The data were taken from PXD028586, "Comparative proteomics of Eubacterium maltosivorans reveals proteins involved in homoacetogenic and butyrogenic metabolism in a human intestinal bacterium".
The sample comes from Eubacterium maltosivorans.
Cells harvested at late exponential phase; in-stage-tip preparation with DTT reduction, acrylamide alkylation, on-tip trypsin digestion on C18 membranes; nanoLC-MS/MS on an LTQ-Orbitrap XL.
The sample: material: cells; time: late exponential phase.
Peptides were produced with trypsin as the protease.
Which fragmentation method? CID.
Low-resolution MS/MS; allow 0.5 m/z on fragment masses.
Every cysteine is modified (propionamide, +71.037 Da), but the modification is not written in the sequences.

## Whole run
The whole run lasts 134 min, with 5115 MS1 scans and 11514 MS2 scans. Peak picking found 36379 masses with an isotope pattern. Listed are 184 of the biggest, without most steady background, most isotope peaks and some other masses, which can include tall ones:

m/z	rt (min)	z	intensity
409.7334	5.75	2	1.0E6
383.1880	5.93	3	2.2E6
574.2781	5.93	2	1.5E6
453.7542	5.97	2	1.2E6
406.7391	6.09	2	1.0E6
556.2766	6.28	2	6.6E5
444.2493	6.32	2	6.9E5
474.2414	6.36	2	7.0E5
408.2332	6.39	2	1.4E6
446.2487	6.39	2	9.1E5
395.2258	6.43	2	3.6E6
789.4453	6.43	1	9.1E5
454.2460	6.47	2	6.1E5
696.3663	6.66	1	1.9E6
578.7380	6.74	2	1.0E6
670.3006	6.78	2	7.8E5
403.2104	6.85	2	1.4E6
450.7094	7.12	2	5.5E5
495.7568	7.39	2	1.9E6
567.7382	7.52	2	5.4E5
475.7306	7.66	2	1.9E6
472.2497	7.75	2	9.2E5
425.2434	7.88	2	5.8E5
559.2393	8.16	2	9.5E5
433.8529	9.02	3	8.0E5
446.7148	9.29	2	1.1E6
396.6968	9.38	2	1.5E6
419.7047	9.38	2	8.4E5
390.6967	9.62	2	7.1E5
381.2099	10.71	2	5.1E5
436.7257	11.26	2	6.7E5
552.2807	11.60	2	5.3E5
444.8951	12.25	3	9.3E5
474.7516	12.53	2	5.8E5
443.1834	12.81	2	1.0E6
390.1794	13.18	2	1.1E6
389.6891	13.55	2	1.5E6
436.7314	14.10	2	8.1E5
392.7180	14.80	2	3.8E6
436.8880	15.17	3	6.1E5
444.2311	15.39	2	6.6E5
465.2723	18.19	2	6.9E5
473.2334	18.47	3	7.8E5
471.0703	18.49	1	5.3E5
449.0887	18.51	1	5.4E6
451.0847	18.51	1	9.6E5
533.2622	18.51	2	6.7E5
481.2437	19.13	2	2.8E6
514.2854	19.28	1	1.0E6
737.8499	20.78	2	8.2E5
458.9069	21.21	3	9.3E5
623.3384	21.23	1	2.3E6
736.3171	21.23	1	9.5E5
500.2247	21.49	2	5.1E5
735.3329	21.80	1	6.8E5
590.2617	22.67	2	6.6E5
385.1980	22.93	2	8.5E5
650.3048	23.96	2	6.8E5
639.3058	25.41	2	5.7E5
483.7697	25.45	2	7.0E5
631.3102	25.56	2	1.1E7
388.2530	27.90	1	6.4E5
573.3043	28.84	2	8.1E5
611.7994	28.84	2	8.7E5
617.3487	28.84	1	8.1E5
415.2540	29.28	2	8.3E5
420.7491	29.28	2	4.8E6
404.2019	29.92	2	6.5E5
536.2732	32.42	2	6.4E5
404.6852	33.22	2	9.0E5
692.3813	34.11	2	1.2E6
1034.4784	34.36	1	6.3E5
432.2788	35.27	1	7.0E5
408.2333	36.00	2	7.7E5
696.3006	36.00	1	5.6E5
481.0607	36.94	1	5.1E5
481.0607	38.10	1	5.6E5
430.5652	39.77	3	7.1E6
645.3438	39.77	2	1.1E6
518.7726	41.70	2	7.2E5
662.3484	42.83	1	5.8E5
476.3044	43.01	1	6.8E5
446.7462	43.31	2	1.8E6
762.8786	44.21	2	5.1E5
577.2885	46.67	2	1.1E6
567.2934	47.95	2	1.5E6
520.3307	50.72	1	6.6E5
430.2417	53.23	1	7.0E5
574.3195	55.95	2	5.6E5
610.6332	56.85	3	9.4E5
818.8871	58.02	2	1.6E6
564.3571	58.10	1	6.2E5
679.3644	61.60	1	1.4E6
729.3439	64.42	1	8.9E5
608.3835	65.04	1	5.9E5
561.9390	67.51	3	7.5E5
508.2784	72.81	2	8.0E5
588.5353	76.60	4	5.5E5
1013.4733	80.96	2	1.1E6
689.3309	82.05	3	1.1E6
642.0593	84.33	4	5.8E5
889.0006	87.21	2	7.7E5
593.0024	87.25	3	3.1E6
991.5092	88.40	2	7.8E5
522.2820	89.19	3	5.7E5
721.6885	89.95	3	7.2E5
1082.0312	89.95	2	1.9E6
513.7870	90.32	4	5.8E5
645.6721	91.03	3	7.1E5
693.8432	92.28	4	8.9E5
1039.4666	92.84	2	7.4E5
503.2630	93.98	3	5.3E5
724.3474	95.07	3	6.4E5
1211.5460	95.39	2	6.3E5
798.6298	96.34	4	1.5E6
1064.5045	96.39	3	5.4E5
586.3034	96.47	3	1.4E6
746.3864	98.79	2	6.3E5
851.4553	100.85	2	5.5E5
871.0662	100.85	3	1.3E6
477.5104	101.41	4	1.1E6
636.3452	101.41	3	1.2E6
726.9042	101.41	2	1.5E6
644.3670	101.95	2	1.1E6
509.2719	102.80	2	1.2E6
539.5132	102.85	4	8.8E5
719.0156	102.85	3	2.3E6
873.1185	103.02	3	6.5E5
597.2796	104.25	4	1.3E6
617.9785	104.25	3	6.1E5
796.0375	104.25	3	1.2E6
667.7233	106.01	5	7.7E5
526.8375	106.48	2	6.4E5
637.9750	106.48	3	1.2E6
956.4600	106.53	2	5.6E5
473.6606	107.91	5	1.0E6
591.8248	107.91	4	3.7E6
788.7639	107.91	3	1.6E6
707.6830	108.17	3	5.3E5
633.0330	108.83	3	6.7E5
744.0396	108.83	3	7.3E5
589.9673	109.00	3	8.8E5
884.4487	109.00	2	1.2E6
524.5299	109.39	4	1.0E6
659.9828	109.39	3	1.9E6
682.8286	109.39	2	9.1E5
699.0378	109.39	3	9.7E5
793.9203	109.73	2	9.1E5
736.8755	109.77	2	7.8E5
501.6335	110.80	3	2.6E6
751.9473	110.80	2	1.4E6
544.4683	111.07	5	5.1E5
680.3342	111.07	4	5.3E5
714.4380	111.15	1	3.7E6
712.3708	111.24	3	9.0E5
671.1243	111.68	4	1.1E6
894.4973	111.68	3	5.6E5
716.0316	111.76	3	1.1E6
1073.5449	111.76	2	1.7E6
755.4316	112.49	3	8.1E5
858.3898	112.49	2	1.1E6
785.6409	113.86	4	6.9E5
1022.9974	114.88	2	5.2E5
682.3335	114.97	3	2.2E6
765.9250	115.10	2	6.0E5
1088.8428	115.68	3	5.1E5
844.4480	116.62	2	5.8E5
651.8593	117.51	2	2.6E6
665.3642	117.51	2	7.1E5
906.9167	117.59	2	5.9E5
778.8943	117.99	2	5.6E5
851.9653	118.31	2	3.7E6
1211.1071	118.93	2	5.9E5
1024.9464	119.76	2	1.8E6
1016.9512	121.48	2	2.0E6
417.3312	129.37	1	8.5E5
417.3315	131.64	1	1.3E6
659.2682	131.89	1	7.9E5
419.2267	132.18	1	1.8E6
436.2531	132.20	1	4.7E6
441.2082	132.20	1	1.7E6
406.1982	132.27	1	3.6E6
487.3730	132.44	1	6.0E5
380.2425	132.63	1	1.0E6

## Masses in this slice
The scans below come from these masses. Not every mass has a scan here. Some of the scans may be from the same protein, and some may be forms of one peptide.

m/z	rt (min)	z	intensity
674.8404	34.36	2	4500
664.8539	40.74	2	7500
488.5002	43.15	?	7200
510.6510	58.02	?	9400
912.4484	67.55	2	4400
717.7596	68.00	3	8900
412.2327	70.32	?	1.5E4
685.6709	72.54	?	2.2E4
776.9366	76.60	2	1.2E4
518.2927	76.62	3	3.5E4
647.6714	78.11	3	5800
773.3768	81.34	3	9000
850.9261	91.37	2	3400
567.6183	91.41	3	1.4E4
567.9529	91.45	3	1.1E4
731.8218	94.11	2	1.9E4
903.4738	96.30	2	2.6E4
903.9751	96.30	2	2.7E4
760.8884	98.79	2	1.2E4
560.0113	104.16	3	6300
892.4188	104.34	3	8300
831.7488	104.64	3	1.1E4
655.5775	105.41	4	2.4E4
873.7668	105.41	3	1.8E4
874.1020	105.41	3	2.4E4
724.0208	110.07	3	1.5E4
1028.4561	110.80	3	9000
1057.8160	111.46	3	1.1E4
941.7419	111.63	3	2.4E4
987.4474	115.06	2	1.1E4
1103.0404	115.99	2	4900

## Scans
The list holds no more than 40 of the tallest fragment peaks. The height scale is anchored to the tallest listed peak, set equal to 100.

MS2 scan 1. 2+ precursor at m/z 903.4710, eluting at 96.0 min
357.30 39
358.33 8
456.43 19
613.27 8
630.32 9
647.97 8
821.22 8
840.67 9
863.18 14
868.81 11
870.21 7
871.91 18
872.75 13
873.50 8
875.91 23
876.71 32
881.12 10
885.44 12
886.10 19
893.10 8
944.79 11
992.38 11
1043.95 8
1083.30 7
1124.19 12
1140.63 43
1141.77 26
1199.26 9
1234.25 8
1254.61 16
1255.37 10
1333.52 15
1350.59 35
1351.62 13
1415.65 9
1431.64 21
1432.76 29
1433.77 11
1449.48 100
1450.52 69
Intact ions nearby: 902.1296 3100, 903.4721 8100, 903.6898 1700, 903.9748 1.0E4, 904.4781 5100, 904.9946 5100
Proposed peptides:
#1 YSTAENPVFNQVVPLK - probable
From: Glutamine--tRNA ligase (CPZ25_004265, A0A4P9C544)
Fragment assignments:
1449.48 b13
1450.52 b13 iso1
1140.63 y10
357.30 y3
1350.59 b12
1432.76 b13-NH3
1141.77 y10 iso1
1431.64 b13-H2O
456.43 y4
1254.61 y11
1333.52 b12-NH3
1351.62 b12 iso1
992.38 b9-NH3
1433.77 b13-NH3 iso1
358.33 y3 iso1

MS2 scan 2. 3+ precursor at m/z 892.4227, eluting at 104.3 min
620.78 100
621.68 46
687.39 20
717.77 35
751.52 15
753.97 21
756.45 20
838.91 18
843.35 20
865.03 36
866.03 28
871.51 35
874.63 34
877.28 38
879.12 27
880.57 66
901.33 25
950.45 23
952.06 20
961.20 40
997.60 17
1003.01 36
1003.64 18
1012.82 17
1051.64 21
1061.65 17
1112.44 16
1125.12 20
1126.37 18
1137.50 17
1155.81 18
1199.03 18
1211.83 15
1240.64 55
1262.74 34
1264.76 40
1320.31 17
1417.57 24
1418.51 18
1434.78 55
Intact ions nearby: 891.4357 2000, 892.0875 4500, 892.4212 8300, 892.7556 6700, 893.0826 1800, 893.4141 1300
Proposed peptides:
#1 ELLAENPDKYFNPNQFSNEYNK with an M+1 precursor - probable
From: cysteine synthase (cysM, A0A4V1GML3)
Fragment assignments:
620.78 y10++
1240.64 y10
1434.78 b12
1264.76 b21++
961.20 b16++
1003.01 y16++
717.77 b12++
901.33 y7
952.06 b16-H2O++
1126.37 b19++ or y9-NH3
1061.65 b18++
751.52 y12++

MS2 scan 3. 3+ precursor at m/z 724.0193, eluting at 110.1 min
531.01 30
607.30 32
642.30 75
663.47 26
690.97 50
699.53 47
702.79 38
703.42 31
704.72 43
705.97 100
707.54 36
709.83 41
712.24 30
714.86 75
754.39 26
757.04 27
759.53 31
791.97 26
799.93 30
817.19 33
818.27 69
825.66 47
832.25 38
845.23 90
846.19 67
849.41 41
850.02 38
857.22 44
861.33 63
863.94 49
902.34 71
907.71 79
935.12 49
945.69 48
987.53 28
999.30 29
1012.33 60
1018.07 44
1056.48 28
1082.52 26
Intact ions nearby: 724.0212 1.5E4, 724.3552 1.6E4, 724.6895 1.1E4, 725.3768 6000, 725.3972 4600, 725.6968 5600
Proposed peptides: unidentified

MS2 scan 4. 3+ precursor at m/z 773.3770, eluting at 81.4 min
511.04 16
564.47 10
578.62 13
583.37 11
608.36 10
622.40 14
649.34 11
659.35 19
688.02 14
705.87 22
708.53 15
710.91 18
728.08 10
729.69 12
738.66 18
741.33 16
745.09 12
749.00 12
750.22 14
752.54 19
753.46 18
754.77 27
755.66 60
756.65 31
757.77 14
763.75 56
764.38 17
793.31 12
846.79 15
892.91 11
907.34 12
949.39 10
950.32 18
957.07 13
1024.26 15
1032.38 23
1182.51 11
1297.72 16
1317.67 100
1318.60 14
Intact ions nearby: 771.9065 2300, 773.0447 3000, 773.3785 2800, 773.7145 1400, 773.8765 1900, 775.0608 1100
Proposed peptides:
#1 IARPEEDEELDIDDIKTGMK with an M+1 precursor - favoured
From: Endonuclease MutS2 (mutS2, A0A4P9C6F7), if the peptide is right
Fragment assignments:
763.75 b13++
705.87 b12++
659.35 y6-H2O
1297.72 b11
511.04 y9++
793.31 b7-H2O
907.34 y8
649.34 b11++
1182.51 b10
564.47 y5

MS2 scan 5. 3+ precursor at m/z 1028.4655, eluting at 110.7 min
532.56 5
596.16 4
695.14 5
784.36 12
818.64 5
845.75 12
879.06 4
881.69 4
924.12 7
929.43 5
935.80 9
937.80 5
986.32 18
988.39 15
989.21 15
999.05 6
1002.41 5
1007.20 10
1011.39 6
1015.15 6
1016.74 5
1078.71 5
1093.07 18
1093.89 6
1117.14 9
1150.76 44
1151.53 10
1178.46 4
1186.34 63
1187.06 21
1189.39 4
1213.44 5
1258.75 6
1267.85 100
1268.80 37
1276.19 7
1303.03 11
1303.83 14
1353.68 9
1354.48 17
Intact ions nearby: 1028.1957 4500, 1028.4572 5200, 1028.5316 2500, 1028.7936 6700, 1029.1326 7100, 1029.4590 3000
Proposed peptides:
#1 YDVTAYADDVNENFEAYEEKPVSMAGR - probable
From: Lysine--tRNA ligase (lysS, A0A4P9C887)
Fragment assignments:
1267.85 y22++
1186.34 y21++
1150.76 y20++
1093.07 y19++
986.32 y17++ or a9
784.36 b7
845.75 y22+++ or y8
1303.03 y23++
1353.68 y24++
935.80 y25+++
1258.75 y22-H2O++

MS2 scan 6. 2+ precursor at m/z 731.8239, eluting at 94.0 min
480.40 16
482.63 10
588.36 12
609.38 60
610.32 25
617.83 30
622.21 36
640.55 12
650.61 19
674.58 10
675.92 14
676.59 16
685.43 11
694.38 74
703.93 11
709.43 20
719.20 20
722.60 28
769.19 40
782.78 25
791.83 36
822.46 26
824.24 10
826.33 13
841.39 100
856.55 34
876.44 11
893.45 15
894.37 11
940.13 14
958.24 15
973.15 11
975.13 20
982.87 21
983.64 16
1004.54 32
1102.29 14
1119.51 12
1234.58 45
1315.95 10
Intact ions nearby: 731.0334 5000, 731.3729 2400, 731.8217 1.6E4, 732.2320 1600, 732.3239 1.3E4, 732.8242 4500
Proposed peptides:
#1 DIDDYFGM[Oxidation]ETLK - secure
From: Small ribosomal subunit protein uS9 (rpsI, A0A4P9CA95)
Fragment assignments:
841.39 y7
694.38 y6
1234.58 y10
769.19 b6
622.21 b5
1004.54 y8
617.83 y10++
1102.29 b9
826.33 b7
1119.51 y9
674.58 y11++

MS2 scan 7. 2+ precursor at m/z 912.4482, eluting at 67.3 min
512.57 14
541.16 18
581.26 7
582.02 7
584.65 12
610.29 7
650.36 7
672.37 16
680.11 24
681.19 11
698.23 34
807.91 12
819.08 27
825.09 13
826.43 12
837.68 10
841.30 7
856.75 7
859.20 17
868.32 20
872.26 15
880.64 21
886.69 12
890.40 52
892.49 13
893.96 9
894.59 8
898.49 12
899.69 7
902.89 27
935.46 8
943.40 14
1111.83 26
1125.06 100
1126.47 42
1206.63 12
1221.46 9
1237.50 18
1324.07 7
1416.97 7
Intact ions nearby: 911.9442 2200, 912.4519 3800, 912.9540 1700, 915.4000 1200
Proposed peptides: not identified

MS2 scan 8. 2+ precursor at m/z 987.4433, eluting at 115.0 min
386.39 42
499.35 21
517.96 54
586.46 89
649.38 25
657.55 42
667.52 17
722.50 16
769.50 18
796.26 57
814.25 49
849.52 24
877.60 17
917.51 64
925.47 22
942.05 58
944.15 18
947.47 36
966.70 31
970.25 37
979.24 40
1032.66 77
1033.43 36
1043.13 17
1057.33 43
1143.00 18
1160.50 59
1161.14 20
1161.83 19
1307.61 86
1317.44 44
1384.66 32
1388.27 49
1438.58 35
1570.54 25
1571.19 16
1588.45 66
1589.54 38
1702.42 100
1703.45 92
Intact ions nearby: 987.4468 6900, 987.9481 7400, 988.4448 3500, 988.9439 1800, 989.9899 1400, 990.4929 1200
Proposed peptides:
#1 EFQMMFQDPYASLNPR - secure
From: Dipeptide ABC transporter ATP-binding protein (CPZ25_008130, A0A4P9C706)
Fragment assignments:
1702.42 b14
1703.45 b14 iso1
586.46 y5
1307.61 y11
1032.66 y9
1588.45 b13
917.51 y8
1160.50 y10
796.26 b6-H2O
814.25 b6
1388.27 b11
1317.44 b10
1057.33 b8
657.55 y6
386.39 y3
979.24 p-NH3++
1589.54 b13 iso1
1438.58 y12
649.38 b5-H2O
1570.54 b13-H2O
849.52 y14++
925.47 b7-NH3
499.35 y4

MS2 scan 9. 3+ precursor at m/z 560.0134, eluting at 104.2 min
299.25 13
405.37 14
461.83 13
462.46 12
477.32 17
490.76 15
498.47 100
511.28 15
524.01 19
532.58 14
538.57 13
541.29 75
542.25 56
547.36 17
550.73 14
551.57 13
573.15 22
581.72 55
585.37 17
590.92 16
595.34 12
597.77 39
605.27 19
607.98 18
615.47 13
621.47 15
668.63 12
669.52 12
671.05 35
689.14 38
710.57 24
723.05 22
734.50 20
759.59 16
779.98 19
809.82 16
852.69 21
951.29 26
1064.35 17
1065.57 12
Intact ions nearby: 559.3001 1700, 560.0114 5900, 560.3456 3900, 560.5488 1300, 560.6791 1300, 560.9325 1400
Proposed peptides:
#1 QVLADKDVVIVPILR - probable
From: Uracil phosphoribosyltransferase (upp, A0A2A5T8Q9)
Fragment assignments:
498.47 y4
541.29 b10++
597.77 y5
710.57 y6
809.82 y7
590.92 b11++
532.58 b10-H2O++
405.37 y7++
669.52 y12++

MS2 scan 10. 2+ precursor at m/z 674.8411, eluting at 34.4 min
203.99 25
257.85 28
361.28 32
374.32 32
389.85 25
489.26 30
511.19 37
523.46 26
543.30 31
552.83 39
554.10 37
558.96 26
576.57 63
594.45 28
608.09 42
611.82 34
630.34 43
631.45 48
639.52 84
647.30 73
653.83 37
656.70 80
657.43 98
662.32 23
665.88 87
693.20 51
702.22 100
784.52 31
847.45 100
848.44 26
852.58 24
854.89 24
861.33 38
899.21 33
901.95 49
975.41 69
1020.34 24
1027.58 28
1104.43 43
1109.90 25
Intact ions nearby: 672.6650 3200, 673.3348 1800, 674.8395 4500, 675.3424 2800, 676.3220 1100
Proposed peptides:
#1 MIEQAEASGALTK - secure
From: cysteine synthase (cysM, A0A4V1GML3)
Fragment assignments:
702.22 b6
847.45 y9
665.88 p-H2O++
647.30 y7
975.41 y10
576.57 y6
1104.43 y11
552.83 y11++
374.32 b3
361.28 y3
489.26 y5
848.44 y9 iso1

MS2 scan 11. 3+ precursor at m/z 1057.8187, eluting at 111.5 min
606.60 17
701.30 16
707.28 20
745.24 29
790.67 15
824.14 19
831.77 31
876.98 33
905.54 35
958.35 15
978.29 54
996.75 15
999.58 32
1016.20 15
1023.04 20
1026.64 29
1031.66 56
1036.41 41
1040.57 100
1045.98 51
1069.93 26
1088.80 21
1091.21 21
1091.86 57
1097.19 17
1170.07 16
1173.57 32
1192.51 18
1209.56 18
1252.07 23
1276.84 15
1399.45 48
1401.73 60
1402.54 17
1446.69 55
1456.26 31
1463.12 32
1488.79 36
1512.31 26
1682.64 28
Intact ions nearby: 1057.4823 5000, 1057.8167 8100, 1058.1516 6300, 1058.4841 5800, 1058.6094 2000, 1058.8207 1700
Proposed peptides:
#1 AYDHDEGLNTGGMGTYSPNVLFDNEVLNK with an M+1 precursor - favoured
#2 AYDHDEGLN[Deamidated]TGGMGTYSPNVLFDNEVLNK - outside chance
The 1 Da shift has two readings: isotope or deamidation.
From: Phosphoribosylamine--glycine ligase (purD, A0A4V1GLX6)
Fragment assignments (top candidate):
1040.57 b20++
1401.73 y12
1091.86 y9
1031.66 b20-H2O++
1446.69 b27-H2O++
978.29 y8
1399.45 b26++
1488.79 y13
905.54 y16++
876.98 y15++
999.58 y18++
1173.57 b11
745.24 y13++
1682.64 b16
1192.51 y22++
1402.54 y12 iso1
1097.19 b21++

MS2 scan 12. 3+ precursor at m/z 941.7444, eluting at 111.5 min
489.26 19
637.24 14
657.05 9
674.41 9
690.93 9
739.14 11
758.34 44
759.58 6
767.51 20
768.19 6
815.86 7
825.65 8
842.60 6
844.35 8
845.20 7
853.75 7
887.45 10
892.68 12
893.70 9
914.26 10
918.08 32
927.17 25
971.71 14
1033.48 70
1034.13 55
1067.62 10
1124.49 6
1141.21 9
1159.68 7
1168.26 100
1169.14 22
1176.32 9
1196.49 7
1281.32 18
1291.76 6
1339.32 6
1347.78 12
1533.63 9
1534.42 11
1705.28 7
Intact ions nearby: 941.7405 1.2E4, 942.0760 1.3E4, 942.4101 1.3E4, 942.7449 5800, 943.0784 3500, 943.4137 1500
Proposed peptides:
#1 SFGNHFGQGGPGFGPFGGFGRPGDPEDE - probable
From: MarR family transcriptional regulator (CPZ25_000930, A0A4P9C3K2)
Fragment assignments:
1168.26 b24++
1033.48 b21++
758.34 y7
918.08 y18++
927.17 b19++
767.51 y15++
489.26 y4
1281.32 b26++
971.71 y9
1347.78 b14
739.14 y14++
914.26 y8
1067.62 y22++
1533.63 y15
674.41 b14++
1141.21 y23++
844.35 b18-H2O++
853.75 b18++
815.86 b17-H2O++

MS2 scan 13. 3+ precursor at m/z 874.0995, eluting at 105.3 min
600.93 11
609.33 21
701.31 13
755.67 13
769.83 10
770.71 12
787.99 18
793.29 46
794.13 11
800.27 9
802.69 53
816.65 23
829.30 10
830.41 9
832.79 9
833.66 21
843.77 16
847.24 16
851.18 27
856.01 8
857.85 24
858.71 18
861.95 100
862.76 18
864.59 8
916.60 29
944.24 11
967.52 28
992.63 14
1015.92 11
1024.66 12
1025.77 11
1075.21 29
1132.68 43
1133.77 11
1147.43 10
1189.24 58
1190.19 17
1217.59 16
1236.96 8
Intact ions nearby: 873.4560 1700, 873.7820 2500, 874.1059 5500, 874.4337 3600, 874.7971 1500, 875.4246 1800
Proposed peptides:
#1 EILDTDTVEYEGHDISLAAPFKR with an M+1 precursor - favoured
From: Lysine--tRNA ligase (lysS, A0A4P9C887), if the peptide is right
Fragment assignments:
1189.24 y21++
802.69 y14++ or y7
793.29 y21+++
1132.68 y20++
1075.21 y19++
916.60 y16++
992.63 b18-H2O++
755.67 y20+++
1024.66 y18++

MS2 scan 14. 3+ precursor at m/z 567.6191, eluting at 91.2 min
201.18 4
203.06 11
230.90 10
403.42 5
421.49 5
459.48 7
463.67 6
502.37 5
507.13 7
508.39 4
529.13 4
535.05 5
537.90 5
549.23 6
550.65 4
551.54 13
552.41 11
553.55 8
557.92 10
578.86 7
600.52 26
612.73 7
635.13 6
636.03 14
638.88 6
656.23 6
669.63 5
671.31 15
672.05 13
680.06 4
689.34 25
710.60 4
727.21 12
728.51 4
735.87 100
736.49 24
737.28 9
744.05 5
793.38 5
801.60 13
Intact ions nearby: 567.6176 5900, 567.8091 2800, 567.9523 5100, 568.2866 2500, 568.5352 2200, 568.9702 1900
Proposed peptides:
#1 VMEAAPYDKFQFVR - secure
From: Glutamine--tRNA ligase (CPZ25_004265, A0A4P9C544)
Fragment assignments:
735.87 y12++
600.52 y9++
671.31 y11++
636.03 y10++
551.54 y8++
801.60 y13++
727.21 y12-H2O++ or y12-NH3++
203.06 a2
230.90 b2
549.23 y4
502.37 b5

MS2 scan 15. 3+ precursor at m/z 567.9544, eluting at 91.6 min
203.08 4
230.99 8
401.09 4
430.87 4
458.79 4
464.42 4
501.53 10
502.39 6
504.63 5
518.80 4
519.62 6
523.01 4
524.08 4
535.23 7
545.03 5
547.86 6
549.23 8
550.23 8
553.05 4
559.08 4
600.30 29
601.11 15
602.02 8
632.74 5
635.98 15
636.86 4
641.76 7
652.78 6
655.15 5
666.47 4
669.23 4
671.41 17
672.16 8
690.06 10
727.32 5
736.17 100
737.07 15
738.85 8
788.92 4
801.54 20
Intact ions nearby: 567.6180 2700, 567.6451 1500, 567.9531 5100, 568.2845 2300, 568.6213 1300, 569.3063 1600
Proposed peptides:
#1 VMEAAPYDKFQFVR with an M+1 precursor - probable
From: Glutamine--tRNA ligase (CPZ25_004265, A0A4P9C544)
Fragment assignments:
736.17 y12++
600.30 y9++
801.54 y13++
671.41 y11++
635.98 y10++
230.99 b2
549.23 y4
203.08 a2

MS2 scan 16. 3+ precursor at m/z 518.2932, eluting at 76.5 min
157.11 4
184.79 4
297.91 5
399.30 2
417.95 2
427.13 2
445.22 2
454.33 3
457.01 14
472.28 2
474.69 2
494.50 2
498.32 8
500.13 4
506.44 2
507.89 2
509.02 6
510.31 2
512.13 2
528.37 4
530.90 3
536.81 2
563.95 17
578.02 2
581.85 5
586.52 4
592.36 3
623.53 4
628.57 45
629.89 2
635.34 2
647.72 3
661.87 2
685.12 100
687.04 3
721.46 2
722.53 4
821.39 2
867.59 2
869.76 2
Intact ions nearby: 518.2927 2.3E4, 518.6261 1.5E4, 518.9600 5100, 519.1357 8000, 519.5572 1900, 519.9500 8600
Proposed peptides:
#1 ALLEADANLRPELK - probable
From: Small ribosomal subunit protein uS9 (rpsI, A0A4P9CA95)
Fragment assignments:
685.12 y12++
628.57 y11++
563.95 y10++
457.01 y12+++
498.32 b5
297.91 b3
528.37 y9++
157.11 a2
184.79 b2
427.13 b4

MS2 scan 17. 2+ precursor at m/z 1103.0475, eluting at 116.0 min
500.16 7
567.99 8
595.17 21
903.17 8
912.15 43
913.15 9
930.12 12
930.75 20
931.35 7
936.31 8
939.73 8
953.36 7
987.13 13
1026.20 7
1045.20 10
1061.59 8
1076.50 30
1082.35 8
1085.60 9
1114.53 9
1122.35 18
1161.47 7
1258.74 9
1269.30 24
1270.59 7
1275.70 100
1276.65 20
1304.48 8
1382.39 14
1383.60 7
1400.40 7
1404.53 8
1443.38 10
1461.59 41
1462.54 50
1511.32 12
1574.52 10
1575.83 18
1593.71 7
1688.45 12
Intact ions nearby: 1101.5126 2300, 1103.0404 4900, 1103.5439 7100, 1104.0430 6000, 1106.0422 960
Proposed peptides:
#1 MTVGEIIGEPLEIQTDMNSK - probable
From: Dipeptide ABC transporter ATP-binding protein (CPZ25_008130, A0A4P9C706)
Fragment assignments:
1275.70 y11
912.15 b9-H2O
1461.59 y13
1269.30 b12
1276.65 y11 iso1
1122.35 b11-H2O
1382.39 b13
987.13 y18++
930.12 b9
1443.38 y13-H2O
1574.52 y14
913.15 b9-H2O iso1
936.31 y8
1404.53 y12
1593.71 b15-H2O
1161.47 y10-NH3
500.16 b5-H2O

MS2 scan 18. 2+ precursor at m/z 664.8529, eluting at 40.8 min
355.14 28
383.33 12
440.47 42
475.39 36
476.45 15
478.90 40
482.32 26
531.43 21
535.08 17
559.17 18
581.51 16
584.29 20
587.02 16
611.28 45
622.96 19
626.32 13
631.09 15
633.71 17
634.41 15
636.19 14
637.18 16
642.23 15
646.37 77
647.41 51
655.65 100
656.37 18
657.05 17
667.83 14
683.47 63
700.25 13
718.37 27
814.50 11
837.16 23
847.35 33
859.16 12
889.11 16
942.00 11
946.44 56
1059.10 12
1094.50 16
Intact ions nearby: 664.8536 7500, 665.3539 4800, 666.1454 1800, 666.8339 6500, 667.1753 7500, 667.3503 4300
Proposed peptides:
#1 GVLIVENEQEAK - secure
From: Phosphoribosylamine--glycine ligase (purD, A0A4V1GLX6)
Fragment assignments:
655.65 p-H2O++
946.44 y8
611.28 b6
475.39 y4
847.35 y7
718.37 y6
482.32 b5
587.02 y10++
1094.50 b10-NH3
476.45 y4 iso1
383.33 b4

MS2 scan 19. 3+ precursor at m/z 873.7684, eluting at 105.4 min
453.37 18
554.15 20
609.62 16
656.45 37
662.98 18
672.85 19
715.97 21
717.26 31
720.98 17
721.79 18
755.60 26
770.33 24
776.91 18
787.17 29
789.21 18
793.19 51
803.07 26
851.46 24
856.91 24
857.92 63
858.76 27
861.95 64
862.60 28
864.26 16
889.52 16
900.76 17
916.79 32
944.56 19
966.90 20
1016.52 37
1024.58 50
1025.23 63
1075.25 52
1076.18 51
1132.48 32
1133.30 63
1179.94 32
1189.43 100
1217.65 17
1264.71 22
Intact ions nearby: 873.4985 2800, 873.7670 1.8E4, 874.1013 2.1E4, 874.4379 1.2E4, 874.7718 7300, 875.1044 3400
Proposed peptides:
#1 EILDTDTVEYEGHDISLAAPFKR - probable
From: Lysine--tRNA ligase (lysS, A0A4P9C887)
Fragment assignments:
1189.43 y21++
1075.25 y19++
793.19 y21+++
1024.58 y18++
656.45 y12++
1016.52 b9
916.79 y16++
1132.48 y20++
717.26 y19+++
755.60 y20+++
856.91 b15-H2O++
770.33 b7-H2O
554.15 b5-H2O
966.90 y17++
453.37 b4-H2O
720.98 y13++
889.52 y8

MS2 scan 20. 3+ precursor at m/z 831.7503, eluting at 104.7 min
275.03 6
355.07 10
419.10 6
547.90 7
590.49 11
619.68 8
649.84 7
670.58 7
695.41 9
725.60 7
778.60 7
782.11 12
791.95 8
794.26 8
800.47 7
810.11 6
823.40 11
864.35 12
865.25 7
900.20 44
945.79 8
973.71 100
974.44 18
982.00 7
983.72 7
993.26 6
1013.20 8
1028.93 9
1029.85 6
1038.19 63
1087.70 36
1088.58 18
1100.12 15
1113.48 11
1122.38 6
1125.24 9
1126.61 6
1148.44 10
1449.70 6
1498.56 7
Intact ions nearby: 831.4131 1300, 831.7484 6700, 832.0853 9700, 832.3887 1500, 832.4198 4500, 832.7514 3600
Proposed peptides:
#1 YGVVEFAEDGSVISIEEKPAEPK - probable
From: Glucose-1-phosphate thymidylyltransferase (rfbA, A0A4P9C7Z4)
Fragment assignments:
973.71 y18++
1038.19 y19++
900.20 y17++
1087.70 y20++
864.35 y16++
355.07 y3-H2O
1125.24 b21++
1028.93 y19-H2O++
695.41 b6
670.58 y12++
725.60 y20+++
419.10 b4

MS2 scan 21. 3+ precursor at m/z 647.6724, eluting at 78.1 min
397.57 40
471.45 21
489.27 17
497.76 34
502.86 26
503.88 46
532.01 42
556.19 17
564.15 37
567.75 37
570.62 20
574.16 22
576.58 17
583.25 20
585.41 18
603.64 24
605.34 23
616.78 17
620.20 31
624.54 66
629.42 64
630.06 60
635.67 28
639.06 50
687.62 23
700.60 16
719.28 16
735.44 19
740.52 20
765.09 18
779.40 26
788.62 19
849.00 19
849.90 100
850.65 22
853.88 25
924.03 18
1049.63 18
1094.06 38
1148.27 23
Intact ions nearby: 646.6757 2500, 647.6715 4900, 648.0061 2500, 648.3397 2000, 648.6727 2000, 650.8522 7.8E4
Proposed peptides:
#1 EIYVEKSDFMEVPVKK - probable
From: Glutamine--tRNA ligase (CPZ25_004265, A0A4P9C544)
Fragment assignments:
849.90 y14++
471.45 y4
570.62 y5
489.27 y8++
556.19 b9++
719.28 y12++

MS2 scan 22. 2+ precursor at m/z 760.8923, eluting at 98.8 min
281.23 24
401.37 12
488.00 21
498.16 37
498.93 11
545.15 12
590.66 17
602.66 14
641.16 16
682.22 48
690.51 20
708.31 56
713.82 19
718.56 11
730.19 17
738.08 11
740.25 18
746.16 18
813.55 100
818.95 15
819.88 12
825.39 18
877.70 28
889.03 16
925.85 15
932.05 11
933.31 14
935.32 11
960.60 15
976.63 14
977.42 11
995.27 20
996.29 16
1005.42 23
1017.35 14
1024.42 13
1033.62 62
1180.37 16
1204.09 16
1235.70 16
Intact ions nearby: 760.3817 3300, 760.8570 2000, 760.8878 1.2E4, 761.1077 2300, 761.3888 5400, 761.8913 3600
Proposed peptides:
#1 GAVIFGYPVTDPER - probable
From: Glucose-1-phosphate thymidylyltransferase (rfbA, A0A4P9C7Z4)
Fragment assignments:
813.55 y7
1033.62 y9
708.31 b7
498.16 y4-H2O
1005.42 b10
488.00 b5
590.66 y10++
1180.37 y10
976.63 y8
401.37 y3
545.15 b6

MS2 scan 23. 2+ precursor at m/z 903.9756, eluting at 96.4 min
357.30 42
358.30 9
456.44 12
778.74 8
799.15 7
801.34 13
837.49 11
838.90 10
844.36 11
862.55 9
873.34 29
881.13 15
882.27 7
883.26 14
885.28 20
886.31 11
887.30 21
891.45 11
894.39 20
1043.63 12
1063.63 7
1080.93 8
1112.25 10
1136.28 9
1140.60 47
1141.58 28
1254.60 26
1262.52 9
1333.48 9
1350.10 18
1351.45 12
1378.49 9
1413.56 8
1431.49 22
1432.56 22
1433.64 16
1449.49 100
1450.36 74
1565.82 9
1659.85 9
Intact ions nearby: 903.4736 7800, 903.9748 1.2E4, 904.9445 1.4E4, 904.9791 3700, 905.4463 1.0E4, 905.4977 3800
Proposed peptides:
#1 YSTAENPVFNQVVPLK with an M+1 precursor - secure
From: Glutamine--tRNA ligase (CPZ25_004265, A0A4P9C544)
Fragment assignments:
1449.49 b13
1450.36 b13 iso1
1140.60 y10
357.30 y3
1141.58 y10 iso1
1254.60 y11
1431.49 b13-H2O
1432.56 b13-H2O iso1
894.39 p-H2O++
1043.63 y9
456.44 y4
844.36 b8-H2O
1333.48 b12-NH3
1659.85 b15
862.55 b8
358.30 y3 iso1
778.74 y14++

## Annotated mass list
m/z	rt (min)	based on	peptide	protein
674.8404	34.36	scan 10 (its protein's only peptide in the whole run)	MIEQAEASGALTK	cysM (rests on one peptide)
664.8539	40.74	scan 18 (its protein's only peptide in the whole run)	GVLIVENEQEAK	purD (rests on one peptide)
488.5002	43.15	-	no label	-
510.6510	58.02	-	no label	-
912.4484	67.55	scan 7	no label	-
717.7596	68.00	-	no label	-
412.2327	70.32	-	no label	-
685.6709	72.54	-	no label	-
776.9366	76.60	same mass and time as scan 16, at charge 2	ALLEADANLRPELK	rpsI
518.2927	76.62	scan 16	ALLEADANLRPELK	rpsI
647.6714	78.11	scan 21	EIYVEKSDFMEVPVKK	Glutamine--tRNA ligase (A0A4P9C544)
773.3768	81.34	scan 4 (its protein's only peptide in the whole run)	IARPEEDEELDIDDIKTGMK with an M+1 precursor (uncertain)	mutS2, if the peptide is right (rests on one peptide)
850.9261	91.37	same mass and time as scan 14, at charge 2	VMEAAPYDKFQFVR	Glutamine--tRNA ligase (A0A4P9C544)
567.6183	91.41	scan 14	VMEAAPYDKFQFVR	Glutamine--tRNA ligase (A0A4P9C544)
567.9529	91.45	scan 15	VMEAAPYDKFQFVR with an M+1 precursor	Glutamine--tRNA ligase (A0A4P9C544)
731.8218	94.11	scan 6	DIDDYFGM[Oxidation]ETLK	rpsI
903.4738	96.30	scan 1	YSTAENPVFNQVVPLK	Glutamine--tRNA ligase (A0A4P9C544)
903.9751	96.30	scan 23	YSTAENPVFNQVVPLK with an M+1 precursor	Glutamine--tRNA ligase (A0A4P9C544)
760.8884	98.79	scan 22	GAVIFGYPVTDPER	rfbA
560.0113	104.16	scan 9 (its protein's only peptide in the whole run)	QVLADKDVVIVPILR	upp (rests on one peptide)
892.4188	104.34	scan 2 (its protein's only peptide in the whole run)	ELLAENPDKYFNPNQFSNEYNK with an M+1 precursor	cysM (rests on one peptide)
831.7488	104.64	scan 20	YGVVEFAEDGSVISIEEKPAEPK	rfbA
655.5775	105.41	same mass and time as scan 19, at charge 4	EILDTDTVEYEGHDISLAAPFKR	lysS
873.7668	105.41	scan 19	EILDTDTVEYEGHDISLAAPFKR	lysS
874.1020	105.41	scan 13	EILDTDTVEYEGHDISLAAPFKR with an M+1 precursor (uncertain)	lysS, if the peptide is right
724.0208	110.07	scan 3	no label	-
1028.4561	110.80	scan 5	YDVTAYADDVNENFEAYEEKPVSMAGR	lysS
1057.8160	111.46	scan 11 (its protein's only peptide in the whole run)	AYDHDEGLNTGGMGTYSPNVLFDNEVLNK with an M+1 precursor (uncertain)	purD (rests on one peptide)
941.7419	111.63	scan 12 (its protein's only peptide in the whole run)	SFGNHFGQGGPGFGPFGGFGRPGDPEDE	MarR family transcriptional regulator (A0A4P9C3K2) (rests on one peptide)
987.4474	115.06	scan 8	EFQMMFQDPYASLNPR	Dipeptide ABC transporter ATP-binding protein (A0A4P9C706)
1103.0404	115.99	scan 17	MTVGEIIGEPLEIQTDMNSK	Dipeptide ABC transporter ATP-binding protein (A0A4P9C706)

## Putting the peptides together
- Scans 1, 14, 15, 21 and 23: 3 peptides of Glutamine--tRNA ligase (CPZ25_004265, A0A4P9C544). These scans cover residues 388-403, 511-524 and 534-549 of its 556 residues.
- Scans 2 and 10: 2 peptides of cysteine synthase (cysM, A0A4V1GML3). These scans cover residues 49-61 and 129-150 of its 297 residues.
- Scans 5 and 19: 2 peptides of Lysine--tRNA ligase (lysS, A0A4P9C887). These scans cover residues 33-59 and 287-309 of its 488 residues. Scan 13 may belong here too.
- Scans 6 and 16: 2 peptides of Small ribosomal subunit protein uS9 (rpsI, A0A4P9CA95). These scans cover residues 34-45 and 86-99 of its 130 residues.
- Scans 8 and 17: 2 peptides of Dipeptide ABC transporter ATP-binding protein (CPZ25_008130, A0A4P9C706). These scans cover residues 98-133 of its 326 residues.
- Scans 11 and 18: 2 peptides of Phosphoribosylamine--glycine ligase (purD, A0A4V1GLX6). These scans cover residues 152-163 and 216-244 of its 418 residues.
- Scans 20 and 22: 2 peptides of Glucose-1-phosphate thymidylyltransferase (rfbA, A0A4P9C7Z4). These scans cover residues 129-165 of its 293 residues.